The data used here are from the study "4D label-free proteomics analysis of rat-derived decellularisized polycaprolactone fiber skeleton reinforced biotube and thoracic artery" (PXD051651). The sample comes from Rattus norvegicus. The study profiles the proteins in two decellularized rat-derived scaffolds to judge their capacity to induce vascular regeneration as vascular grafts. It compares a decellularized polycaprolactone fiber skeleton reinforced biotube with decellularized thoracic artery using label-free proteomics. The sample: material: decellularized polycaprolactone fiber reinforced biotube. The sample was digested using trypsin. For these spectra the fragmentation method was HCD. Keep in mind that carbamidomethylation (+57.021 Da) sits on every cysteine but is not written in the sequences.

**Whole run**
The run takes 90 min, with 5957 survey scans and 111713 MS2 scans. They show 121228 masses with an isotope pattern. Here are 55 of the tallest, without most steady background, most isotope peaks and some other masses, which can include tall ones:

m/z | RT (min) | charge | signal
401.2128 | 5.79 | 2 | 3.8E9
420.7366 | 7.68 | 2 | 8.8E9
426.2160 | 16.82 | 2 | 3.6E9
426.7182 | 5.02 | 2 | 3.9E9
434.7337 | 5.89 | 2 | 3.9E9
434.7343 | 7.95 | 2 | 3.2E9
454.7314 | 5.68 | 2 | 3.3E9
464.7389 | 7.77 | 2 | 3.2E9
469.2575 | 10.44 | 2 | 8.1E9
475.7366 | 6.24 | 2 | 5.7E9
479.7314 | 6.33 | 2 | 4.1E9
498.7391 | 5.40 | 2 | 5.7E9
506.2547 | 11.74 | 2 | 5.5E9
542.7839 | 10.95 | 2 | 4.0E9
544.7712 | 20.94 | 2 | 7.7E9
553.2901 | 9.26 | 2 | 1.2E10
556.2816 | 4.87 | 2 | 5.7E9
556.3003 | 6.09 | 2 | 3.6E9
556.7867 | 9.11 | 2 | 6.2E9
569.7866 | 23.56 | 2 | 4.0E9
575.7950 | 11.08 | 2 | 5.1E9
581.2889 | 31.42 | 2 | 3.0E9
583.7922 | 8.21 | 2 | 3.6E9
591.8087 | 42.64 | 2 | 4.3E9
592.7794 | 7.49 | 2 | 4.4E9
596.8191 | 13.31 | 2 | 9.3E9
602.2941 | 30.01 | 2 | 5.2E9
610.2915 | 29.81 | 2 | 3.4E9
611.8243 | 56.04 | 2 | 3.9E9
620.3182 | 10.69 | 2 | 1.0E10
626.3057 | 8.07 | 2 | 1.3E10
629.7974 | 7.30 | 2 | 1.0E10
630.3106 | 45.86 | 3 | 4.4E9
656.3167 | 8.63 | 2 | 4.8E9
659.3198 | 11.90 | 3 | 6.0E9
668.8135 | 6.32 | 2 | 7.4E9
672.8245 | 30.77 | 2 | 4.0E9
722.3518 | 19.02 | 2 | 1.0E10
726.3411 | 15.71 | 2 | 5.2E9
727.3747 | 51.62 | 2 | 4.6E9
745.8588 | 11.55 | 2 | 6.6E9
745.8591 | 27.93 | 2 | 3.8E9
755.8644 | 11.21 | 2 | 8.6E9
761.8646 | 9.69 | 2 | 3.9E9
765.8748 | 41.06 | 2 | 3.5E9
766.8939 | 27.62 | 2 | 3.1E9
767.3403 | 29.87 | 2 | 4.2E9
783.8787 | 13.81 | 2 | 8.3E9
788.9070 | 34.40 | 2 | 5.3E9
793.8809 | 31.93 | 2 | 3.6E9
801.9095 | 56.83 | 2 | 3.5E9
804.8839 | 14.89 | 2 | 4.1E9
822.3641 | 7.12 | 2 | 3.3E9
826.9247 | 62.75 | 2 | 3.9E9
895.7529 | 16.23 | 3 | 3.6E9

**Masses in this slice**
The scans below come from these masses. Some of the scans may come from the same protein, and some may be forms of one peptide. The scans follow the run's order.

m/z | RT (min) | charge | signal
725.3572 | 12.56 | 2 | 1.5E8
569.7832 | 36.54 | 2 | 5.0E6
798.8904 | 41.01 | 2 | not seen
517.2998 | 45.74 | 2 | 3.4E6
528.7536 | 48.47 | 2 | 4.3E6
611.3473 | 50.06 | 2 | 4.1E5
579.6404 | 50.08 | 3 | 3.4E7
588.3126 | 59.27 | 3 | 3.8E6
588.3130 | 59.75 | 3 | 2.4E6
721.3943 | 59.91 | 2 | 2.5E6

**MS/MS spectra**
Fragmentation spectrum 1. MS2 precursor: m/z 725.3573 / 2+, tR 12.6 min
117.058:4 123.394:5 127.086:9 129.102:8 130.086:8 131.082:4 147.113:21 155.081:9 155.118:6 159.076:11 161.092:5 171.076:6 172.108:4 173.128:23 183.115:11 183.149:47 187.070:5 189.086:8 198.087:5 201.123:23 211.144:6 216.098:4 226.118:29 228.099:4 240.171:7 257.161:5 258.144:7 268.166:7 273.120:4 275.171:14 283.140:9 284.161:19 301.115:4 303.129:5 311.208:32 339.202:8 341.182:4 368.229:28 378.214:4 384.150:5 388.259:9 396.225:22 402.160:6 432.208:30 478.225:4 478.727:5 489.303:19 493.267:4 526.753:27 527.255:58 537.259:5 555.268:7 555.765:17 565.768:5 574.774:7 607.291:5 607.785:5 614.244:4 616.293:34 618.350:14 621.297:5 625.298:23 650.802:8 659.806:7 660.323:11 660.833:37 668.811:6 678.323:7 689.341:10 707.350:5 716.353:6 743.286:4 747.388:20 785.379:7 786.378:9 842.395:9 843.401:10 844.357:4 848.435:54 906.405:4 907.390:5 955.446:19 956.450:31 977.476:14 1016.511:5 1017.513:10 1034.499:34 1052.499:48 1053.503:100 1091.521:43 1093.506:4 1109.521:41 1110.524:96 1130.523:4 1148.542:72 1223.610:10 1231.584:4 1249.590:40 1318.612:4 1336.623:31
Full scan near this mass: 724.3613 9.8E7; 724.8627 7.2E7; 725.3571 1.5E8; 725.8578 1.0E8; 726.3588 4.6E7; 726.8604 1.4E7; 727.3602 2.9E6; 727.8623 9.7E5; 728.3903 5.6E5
Peak identities: 147.113 = y1 +K | 275.171 = y2 +Q | 388.259 = y3 +L | 489.303 = y4 +T | 618.350 = y5 +E | 747.388 = y6 +E | 848.435 = y7 +T | 977.476 = y8 +E | 1034.499 = y9 +G | 1091.521 = y10 +G | 1148.542 = y11 +G | 574.774 = y11++ | 1249.590 = y12 +T | 625.298 = y12++ | 1336.623 = y13 +S | 668.811 = y13++ | 201.123 = b2 +IS | 129.102 = y1-H2O | 130.086 = y1-NH3 | 257.161 = y2-H2O | 258.144 = y2-NH3 | 537.259 = y10-H2O++ | 1130.523 = y11-H2O | 565.768 = y11-H2O++ | 1231.584 = y12-H2O | 616.293 = y12-H2O++ | 1318.612 = y13-H2O | 659.806 = y13-H2O++ | 183.115 = b2-H2O | 284.161 = b3-H2O | 341.182 = b4-H2O | 173.128 = a2 | 716.353 = p-H2O++ | 198.087 = int(TGG-H2O) | 216.098 = int(TGG) | 273.120 = int(TGGG) | 301.115 = int(GGGE) | 303.129 = int(STGG)
Candidate: ISTGGGETEETLQK [0.99]
From: Periostin (Postn, A0A8I6AHK0)

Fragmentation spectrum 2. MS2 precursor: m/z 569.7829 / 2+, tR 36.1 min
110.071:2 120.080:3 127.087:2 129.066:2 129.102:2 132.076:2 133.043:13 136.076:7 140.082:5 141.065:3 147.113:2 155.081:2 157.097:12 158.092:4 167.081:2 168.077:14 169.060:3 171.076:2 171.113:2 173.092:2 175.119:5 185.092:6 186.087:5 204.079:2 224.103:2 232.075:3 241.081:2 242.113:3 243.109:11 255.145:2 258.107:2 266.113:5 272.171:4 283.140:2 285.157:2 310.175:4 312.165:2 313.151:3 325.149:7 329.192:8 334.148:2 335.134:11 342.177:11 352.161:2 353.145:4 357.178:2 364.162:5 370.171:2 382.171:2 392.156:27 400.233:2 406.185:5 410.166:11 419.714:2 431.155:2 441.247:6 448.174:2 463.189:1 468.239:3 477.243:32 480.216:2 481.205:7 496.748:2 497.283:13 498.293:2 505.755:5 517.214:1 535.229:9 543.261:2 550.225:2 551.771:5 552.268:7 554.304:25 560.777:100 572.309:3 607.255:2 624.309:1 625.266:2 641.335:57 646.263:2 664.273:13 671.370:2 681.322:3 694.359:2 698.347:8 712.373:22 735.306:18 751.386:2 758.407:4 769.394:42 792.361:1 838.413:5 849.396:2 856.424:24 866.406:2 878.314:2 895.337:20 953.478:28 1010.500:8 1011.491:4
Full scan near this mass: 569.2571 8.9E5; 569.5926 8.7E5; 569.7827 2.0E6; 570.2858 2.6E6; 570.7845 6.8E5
Peak identities: none
Candidate: unknown
Some peaks fit a peptide that may have been co-isolated: NQVVQEICAEEACR, 3+, precursor 569.26. Ions: 175.119 = y1 | 243.109 = b2 | 342.177 = b3 | 406.185 = y3 | 441.247 = b4 | 535.229 = y4 | 664.273 = y5 | 698.347 = b6 | 735.306 = y6 | 895.337 = y7

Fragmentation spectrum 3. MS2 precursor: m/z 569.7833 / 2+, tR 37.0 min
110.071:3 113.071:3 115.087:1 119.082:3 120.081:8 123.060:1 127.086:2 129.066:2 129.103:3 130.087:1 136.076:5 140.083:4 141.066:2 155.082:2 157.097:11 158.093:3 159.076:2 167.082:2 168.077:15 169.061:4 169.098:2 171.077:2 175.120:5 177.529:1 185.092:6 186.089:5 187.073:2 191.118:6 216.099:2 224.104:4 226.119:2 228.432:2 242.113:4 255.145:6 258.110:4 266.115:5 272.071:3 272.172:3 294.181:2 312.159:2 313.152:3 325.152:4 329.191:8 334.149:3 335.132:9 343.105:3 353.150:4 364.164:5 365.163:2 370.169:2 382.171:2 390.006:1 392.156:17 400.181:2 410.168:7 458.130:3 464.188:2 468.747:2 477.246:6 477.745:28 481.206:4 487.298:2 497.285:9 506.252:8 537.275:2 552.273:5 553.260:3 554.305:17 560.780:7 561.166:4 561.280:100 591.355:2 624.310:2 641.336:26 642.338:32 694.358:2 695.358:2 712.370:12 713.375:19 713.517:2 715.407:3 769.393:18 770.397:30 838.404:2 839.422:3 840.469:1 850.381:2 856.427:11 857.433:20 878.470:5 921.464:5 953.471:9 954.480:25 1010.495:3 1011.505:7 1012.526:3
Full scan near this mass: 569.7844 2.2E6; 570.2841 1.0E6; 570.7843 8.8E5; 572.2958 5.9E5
Peak identities: none
Candidate: unidentified

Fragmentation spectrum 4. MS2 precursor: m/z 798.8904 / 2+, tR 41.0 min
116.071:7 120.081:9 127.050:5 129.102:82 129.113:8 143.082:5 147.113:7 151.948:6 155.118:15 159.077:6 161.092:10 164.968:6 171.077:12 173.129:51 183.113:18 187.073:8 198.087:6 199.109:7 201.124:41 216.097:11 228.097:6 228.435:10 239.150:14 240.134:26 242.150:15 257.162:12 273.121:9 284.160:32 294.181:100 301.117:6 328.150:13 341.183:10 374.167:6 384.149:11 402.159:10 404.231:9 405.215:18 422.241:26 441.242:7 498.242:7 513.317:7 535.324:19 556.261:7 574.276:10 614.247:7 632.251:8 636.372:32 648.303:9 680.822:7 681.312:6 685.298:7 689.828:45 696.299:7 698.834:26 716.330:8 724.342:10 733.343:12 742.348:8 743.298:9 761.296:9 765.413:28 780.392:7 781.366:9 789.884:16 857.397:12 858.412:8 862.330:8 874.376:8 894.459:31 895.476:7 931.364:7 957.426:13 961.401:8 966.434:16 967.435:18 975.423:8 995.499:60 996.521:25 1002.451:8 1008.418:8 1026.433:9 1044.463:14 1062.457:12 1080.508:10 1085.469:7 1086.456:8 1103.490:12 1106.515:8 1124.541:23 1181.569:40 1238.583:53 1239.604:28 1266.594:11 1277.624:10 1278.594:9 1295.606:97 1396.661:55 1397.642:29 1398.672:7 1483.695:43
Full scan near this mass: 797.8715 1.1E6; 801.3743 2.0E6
Relative to scan 1, this peptide measures about 147.07 Da heavier. Recurring here: scan 1's b2. Moved by the same mass: scan 1's y1 to 294.181 (y2 here), y2 to 422.241 (y3 here), y3 to 535.324 (y4 here), y4 to 636.372 (y5 here), y5 to 765.413 (y6 here).
Peak identities: 294.181 = y2 +KF | 422.241 = y3 +Q | 535.324 = y4 +L | 636.372 = y5 +T | 765.413 = y6 +E | 894.459 = y7 +E | 995.499 = y8 +T | 1124.541 = y9 +E | 1181.569 = y10 +G | 1238.583 = y11 +G | 1295.606 = y12 +G | 648.303 = y12++ | 1396.661 = y13 +T | 698.834 = y13++ | 1483.695 = y14 +S | 742.348 = y14++ | 201.124 = b2 +IS | 961.401 = b10 | 1062.457 = b11 +T | 404.231 = y3-H2O | 405.215 = y3-NH3 | 1106.515 = y9-H2O | 1277.624 = y12-H2O | 1278.594 = y12-NH3 | 689.828 = y13-H2O++ | 733.343 = y14-H2O++ | 183.113 = b2-H2O | 284.160 = b3-H2O | 341.183 = b4-H2O | 1044.463 = b11-H2O | 173.129 = a2 | 789.884 = p-H2O++ | 159.077 = int(TG) | 187.073 = int(GE) | 198.087 = int(TGG-H2O) | 216.097 = int(TGG) | 242.150 = int(LQ) | 257.162 = int(QK) | 273.121 = int(TGGG) | 120.081 = imm. F
Candidate: ISTGGGETEETLQKF [0.99]
From: Periostin (Postn, A0A8I6AHK0)

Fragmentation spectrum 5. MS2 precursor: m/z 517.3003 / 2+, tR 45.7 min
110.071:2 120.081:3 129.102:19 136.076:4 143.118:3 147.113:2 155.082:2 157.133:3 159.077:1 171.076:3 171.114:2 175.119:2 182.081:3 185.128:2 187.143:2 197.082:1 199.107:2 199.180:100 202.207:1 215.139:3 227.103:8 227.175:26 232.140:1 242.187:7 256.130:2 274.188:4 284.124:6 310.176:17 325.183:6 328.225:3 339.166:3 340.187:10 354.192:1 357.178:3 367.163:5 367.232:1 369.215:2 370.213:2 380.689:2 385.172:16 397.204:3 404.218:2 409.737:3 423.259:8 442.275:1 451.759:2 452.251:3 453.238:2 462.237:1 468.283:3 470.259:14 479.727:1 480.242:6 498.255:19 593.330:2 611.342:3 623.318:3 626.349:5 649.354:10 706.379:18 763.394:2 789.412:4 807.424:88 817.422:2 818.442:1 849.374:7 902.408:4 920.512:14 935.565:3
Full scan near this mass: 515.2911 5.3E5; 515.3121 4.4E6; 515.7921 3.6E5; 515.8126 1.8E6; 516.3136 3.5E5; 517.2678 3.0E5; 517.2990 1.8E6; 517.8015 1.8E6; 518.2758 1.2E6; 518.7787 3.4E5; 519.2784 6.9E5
Peak identities: 182.081 = y1 +Y | 310.176 = y2 +K | 423.259 = y3 +I | 649.354 = y5 +PE | 325.183 = y5++ | 706.379 = y6 +G | 807.424 = y7 +T | 404.218 = y7++ | 920.512 = y8 +I | 227.175 = b2 +II | 328.225 = b3 +T | 611.342 = b6 +GPE | 789.412 = y7-H2O | 451.759 = y8-H2O++ | 452.251 = y8-NH3++ | 367.232 = b4-H2O | 593.330 = b6-H2O | 199.180 = a2 | 155.082 = int(GP) | 159.077 = int(TG) | 187.143 = int(IT-CO) | 199.107 = int(PE-CO) | 215.139 = int(IT) | 227.103 = int(PE) | 242.187 = int(IK) | 256.130 = int(TGP) | 284.124 = int(GPE) | 340.187 = int(PEI) | 369.215 = int(ITGP) | 385.172 = int(TGPE) | 468.283 = int(PEIK) | 136.076 = imm. Y
Candidate: IITGPEIKY [0.99]
From: Periostin (Postn, A0A8I6AHK0)

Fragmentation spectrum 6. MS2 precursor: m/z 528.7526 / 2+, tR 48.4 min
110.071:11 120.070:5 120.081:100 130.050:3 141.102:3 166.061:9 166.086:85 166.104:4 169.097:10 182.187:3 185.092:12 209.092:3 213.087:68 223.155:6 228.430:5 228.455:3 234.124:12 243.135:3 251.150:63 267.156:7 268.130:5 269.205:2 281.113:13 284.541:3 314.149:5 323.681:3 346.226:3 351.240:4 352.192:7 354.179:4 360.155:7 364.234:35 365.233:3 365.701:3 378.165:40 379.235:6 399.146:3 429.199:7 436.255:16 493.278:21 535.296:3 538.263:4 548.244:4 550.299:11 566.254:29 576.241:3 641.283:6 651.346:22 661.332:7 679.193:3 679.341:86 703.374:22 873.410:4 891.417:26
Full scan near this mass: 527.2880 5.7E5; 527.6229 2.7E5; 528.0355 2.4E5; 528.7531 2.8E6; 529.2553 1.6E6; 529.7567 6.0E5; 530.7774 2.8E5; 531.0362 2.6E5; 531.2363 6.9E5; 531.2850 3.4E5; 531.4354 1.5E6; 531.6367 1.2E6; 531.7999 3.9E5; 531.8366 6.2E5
Peak identities: 166.086 = y1 +F | 281.113 = y2 +D | 378.165 = y3 +P | 251.150 = b2 +IH | 364.234 = b3 +I | 493.278 = b4 +E | 550.299 = b5 +G | 679.341 = b6 +E | 891.417 = b8 +PD | 360.155 = y3-H2O | 346.226 = b3-H2O | 661.332 = b6-H2O | 873.410 = b8-H2O | 223.155 = a2 | 651.346 = a6 | 185.092 = int(PD-CO) | 213.087 = int(PD) | 243.135 = int(IE) | 429.199 = int(IEGE) | 110.071 = imm. H | 120.081 = imm. F
Candidate: IHIEGEPDF [0.99]
From: Periostin (Postn, A0A8I6AHK0)

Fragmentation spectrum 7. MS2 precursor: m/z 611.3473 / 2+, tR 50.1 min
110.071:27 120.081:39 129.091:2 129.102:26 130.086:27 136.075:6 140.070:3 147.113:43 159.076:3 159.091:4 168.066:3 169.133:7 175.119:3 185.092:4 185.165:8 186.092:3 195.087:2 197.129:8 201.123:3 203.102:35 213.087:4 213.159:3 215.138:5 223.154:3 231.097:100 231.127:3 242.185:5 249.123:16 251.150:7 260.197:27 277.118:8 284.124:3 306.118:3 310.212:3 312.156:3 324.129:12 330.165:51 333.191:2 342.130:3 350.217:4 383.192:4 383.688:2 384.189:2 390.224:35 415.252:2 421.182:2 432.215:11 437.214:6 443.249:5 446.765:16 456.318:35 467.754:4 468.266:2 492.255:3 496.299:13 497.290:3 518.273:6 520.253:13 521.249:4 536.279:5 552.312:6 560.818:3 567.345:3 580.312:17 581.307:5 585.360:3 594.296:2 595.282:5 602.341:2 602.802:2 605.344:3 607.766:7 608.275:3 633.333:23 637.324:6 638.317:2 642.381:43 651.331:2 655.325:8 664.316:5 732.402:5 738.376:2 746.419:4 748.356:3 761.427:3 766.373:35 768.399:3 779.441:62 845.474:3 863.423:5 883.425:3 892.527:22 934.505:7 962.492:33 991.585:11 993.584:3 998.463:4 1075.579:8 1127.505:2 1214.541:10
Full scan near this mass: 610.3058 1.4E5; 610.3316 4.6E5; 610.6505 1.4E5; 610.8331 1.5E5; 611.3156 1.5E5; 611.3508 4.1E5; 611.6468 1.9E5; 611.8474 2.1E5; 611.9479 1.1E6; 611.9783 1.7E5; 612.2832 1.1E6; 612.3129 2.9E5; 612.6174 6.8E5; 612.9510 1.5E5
Peak identities: 147.113 = y1 +K | 260.197 = y2 +I | 456.318 = y4 +PV | 585.360 = y5 +E | 642.381 = y6 +G | 779.441 = y7 +H | 390.224 = y7++ | 892.527 = y8 +I | 446.765 = y8++ | 991.585 = y9 +V | 496.299 = y9++ | 560.818 = y10++ +E | 231.097 = b2 +TE | 330.165 = b3 +V | 443.249 = b4 +I | 580.312 = b5 +H | 637.324 = b6 +G | 766.373 = b7 +E | 383.688 = b7++ | 863.423 = b8 +P | 432.215 = b8++ | 962.492 = b9 +V | 1075.579 = b10 +I | 129.102 = y1-H2O | 130.086 = y1-NH3 | 242.185 = y2-H2O | 567.345 = y5-H2O | 761.427 = y7-H2O | 552.312 = y10-NH3++ | 213.087 = b2-H2O | 312.156 = b3-H2O | 748.356 = b7-H2O | 203.102 = a2 | 415.252 = a4 | 738.376 = a7 | 602.341 = p-H2O++ | 169.133 = int(PV-CO) | 185.165 = int(VI-CO) | 195.087 = int(HG) | 197.129 = int(PV) | 213.159 = int(VI) | 223.154 = int(IH-CO) | 251.150 = int(IH) | 284.124 = int(GEP) | 306.118 = int(HGE-H2O) | 310.212 = int(PVI) | 324.129 = int(HGE) | 350.217 = int(VIH) | 383.192 = int(GEPV) | 421.182 = int(HGEP) | 437.214 = int(IHGE) | 110.071 = imm. H
Candidate: TEVIHGEPVIK [0.99]
From: Periostin (Postn, A0A8I6AHK0)

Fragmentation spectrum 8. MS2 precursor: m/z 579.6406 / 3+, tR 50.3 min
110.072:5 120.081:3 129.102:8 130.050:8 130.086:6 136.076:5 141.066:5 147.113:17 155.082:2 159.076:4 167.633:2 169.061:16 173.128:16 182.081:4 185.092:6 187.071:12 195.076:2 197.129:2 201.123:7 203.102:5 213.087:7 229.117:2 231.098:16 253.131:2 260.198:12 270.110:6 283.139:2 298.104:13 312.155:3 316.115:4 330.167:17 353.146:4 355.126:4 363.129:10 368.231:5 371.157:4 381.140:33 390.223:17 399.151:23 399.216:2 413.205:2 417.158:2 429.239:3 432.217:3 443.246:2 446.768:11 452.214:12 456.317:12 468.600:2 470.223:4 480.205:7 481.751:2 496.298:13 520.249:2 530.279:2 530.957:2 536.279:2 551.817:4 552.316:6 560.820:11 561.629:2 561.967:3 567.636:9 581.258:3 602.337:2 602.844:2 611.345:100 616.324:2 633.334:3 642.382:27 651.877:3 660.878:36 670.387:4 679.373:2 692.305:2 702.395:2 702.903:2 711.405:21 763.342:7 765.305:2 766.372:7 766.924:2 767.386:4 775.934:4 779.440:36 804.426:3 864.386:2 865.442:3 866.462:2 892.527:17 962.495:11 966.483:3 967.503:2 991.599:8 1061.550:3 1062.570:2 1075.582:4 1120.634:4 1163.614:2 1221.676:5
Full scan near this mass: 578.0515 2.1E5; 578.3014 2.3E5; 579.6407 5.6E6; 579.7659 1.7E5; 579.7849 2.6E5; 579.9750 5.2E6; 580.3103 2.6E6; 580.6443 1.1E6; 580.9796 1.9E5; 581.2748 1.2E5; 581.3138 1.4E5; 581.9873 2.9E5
Relative to scan 7, the neutral mass is about 515.22 Da heavier. Shared peaks include that scan's y6, y7, y7++, y8, y8++, y9, y9++ and y10++.
Peak identities: 147.113 = y1 +K | 260.198 = y2 +I | 456.317 = y4 +PV | 642.382 = y6 +GE | 779.440 = y7 +H | 390.223 = y7++ | 892.527 = y8 +I | 446.768 = y8++ | 991.599 = y9 +V | 496.298 = y9++ | 1120.634 = y10 +E | 560.820 = y10++ | 1221.676 = y11 +T | 611.345 = y11++ | 660.878 = y12++ +V | 711.405 = y13++ +T | 775.934 = y14++ +E | 804.426 = y15++ +G | 187.071 = b2 +EG | 316.115 = b3 +E | 417.158 = b4 +T | 129.102 = y1-H2O | 130.086 = y1-NH3 | 551.817 = y10-H2O++ | 552.316 = y10-NH3++ | 602.337 = y11-H2O++ | 651.877 = y12-H2O++ | 702.395 = y13-H2O++ | 766.924 = y14-H2O++ | 169.061 = b2-H2O | 298.104 = b3-H2O | 399.151 = b4-H2O | 159.076 = a2 | 173.128 = int(TV-CO) | 197.129 = int(PV) | 201.123 = int(TV) | 203.102 = int(ET-CO) | 213.087 = int(ET-H2O) | 229.117 = int(EV) | 231.098 = int(ET) | 312.155 = int(ETV-H2O) | 330.167 = int(ETV) | 443.246 = int(TEVI) | 110.072 = imm. H | 602.844 = y11-H2O++ iso1 | 702.903 = y13-H2O++ iso1
Candidate: EGETVTEVIHGEPVIK [0.99]
From: Periostin (Postn, A0A8I6AHK0)

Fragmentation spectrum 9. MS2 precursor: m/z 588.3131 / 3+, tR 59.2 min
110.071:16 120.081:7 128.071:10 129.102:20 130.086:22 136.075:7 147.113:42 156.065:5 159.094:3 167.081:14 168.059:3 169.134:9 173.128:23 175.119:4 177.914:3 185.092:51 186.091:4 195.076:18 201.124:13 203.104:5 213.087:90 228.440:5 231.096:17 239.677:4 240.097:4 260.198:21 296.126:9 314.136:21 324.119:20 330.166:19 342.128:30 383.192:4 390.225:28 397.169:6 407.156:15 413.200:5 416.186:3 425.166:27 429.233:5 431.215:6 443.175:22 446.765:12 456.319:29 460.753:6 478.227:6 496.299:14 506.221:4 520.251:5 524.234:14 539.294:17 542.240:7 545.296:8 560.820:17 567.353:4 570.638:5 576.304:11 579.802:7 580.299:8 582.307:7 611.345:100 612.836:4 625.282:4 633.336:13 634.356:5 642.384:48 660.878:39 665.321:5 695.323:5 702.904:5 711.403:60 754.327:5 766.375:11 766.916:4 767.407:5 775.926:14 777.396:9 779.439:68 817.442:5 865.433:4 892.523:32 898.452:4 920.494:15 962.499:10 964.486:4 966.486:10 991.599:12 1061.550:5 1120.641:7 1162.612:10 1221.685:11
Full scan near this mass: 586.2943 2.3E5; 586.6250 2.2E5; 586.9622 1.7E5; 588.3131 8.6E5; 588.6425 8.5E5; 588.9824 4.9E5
Compared with scan 8, this peptide measures about 26.02 Da heavier. Recurring here: that scan's y9++, y10, y10++, y11, y11++, y12++, y13++ and y14++. Moved by the same mass: scan 8's b2 to 213.087, b3 to 342.128, b4 to 443.175.
Peak identities: 147.113 = y1 +K | 260.198 = y2 +I | 456.319 = y4 +PV | 642.384 = y6 +GE | 779.439 = y7 +H | 390.225 = y7++ | 892.523 = y8 +I | 446.765 = y8++ | 991.599 = y9 +V | 496.299 = y9++ | 1120.641 = y10 +E | 560.820 = y10++ | 1221.685 = y11 +T | 611.345 = y11++ | 660.878 = y12++ +V | 711.403 = y13++ +T | 775.926 = y14++ +E | 156.065 = b1 +[Delta:H(2)C(2)]-E | 213.087 = b2 +G | 342.128 = b3 +E | 443.175 = b4 +T | 542.240 = b5 +V | 129.102 = y1-H2O | 130.086 = y1-NH3 | 567.353 = y5-H2O | 766.916 = y14-H2O++ | 767.407 = y14-NH3++ | 195.076 = b2-H2O | 324.119 = b3-H2O | 425.166 = b4-H2O | 524.234 = b5-H2O | 625.282 = b6-H2O | 754.327 = b7-H2O | 966.486 = b9-H2O | 128.071 = a1 | 185.092 = a2 | 314.136 = a3 | 582.307 = p-H2O+++ | 173.128 = int(TV-CO) | 201.124 = int(TV) | 203.104 = int(ET-CO) | 231.096 = int(ET) | 330.166 = int(ETV) | 383.192 = int(GEPV) | 429.233 = int(VTEV) | 431.215 = int(ETVT) | 110.071 = imm. H
Candidate: [Delta:H(2)C(2)]-EGETVTEVIHGEPVIK [0.80]; alternatively something unlisted [0.20]
From: Periostin (Postn, A0A8I6AHK0), if the peptide is right

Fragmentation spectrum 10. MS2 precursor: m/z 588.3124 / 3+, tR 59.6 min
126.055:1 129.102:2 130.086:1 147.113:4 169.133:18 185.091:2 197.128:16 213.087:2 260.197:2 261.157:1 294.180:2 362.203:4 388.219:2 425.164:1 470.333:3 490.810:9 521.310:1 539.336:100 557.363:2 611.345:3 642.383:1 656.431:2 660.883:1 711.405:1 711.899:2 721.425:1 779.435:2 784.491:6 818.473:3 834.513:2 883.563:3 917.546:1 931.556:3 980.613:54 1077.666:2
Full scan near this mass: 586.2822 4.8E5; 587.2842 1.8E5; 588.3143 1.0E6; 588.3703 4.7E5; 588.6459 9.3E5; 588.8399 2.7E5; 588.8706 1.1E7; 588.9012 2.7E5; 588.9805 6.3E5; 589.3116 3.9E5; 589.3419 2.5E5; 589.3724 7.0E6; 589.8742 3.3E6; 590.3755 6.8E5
Peak identities: 147.113 = y1 +K | 260.197 = y2 +I | 642.383 = y6 | 779.435 = y7 +H | 611.345 = y11++ | 660.883 = y12++ +V | 711.405 = y13++ +T | 213.087 = b2 +[Delta:H(2)C(2)]-EG | 129.102 = y1-H2O | 130.086 = y1-NH3 | 425.164 = b4-H2O | 185.091 = a2
Candidate: [Delta:H(2)C(2)]-EGETVTEVIHGEPVIK [0.40]; alternatively something unlisted [0.60]
From: Periostin (Postn, A0A8I6AHK0), if the peptide is right

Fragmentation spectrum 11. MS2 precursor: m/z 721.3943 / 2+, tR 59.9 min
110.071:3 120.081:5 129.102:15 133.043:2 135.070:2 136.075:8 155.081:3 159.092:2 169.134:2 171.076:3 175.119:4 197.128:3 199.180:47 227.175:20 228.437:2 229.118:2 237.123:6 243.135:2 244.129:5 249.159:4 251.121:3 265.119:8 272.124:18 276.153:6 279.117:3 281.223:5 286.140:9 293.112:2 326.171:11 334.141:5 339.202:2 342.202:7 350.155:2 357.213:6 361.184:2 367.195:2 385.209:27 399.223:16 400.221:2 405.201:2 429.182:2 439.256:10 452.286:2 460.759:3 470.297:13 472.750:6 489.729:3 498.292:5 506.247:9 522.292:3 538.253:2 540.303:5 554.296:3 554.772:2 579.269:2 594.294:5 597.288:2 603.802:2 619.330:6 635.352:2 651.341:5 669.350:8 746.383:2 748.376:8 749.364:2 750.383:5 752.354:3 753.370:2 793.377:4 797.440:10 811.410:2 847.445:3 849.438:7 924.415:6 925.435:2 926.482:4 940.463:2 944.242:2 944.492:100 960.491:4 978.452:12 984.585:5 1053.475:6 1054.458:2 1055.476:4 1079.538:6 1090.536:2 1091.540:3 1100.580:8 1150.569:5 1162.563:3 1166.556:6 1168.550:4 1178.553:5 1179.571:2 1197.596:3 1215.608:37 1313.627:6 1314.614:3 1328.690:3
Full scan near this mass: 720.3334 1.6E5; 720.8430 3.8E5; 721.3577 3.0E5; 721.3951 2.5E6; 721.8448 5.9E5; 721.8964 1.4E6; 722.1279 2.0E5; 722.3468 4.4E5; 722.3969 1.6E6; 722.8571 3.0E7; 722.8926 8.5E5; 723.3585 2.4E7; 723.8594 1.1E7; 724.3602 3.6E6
Peak identities: 276.153 = y2 +KE | 405.201 = y3 +E | 506.247 = y4 +T | 619.330 = y5 +I | 748.376 = y6 +E | 847.445 = y7 +V | 944.492 = y8 +P | 472.750 = y8++ | 1100.580 = y10 +GV | 1215.608 = y11 +D | 1328.690 = y12 +I | 227.175 = b2 +II | 342.202 = b3 +D | 399.223 = b4 +G | 498.292 = b5 +V | 926.482 = y8-H2O | 1197.596 = y11-H2O | 199.180 = a2 | 470.297 = a5 | 169.134 = int(VP-CO) | 197.128 = int(VP) | 229.118 = int(ID) | 243.135 = int(EI) | 272.124 = int(DGV) | 286.140 = int(IDG) | 326.171 = int(PVE) | 385.209 = int(IDGV) | 439.256 = int(PVEI) | 540.303 = int(PVEIT)
Candidate: IIDGVPVEITEKE [0.99]
From: Periostin (Postn, A0A8I6AHK0)

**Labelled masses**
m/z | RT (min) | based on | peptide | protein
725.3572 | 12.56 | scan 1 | ISTGGGETEETLQK | Postn
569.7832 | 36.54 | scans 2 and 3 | unknown | -
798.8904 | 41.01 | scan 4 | ISTGGGETEETLQKF | Postn
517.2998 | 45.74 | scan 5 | IITGPEIKY | Postn
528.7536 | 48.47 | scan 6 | IHIEGEPDF | Postn
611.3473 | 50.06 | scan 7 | TEVIHGEPVIK | Postn
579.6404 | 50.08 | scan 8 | EGETVTEVIHGEPVIK | Postn
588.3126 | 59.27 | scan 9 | [Delta:H(2)C(2)]-EGETVTEVIHGEPVIK (uncertain) | Postn, if the peptide is right
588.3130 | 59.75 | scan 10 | [Delta:H(2)C(2)]-EGETVTEVIHGEPVIK (only a guess) | Postn, if the peptide is right
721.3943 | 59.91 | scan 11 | IIDGVPVEITEKE | Postn

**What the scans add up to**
- Scans 1, 4, 5, 6, 7, 8 and 11: 7 peptides of Periostin (Postn, A0A8I6AHK0). These scans cover residues 705-713, 718-733, 738-750, 756-764 and 767-781 of its 838 residues. Scans 9 and 10 may belong here too.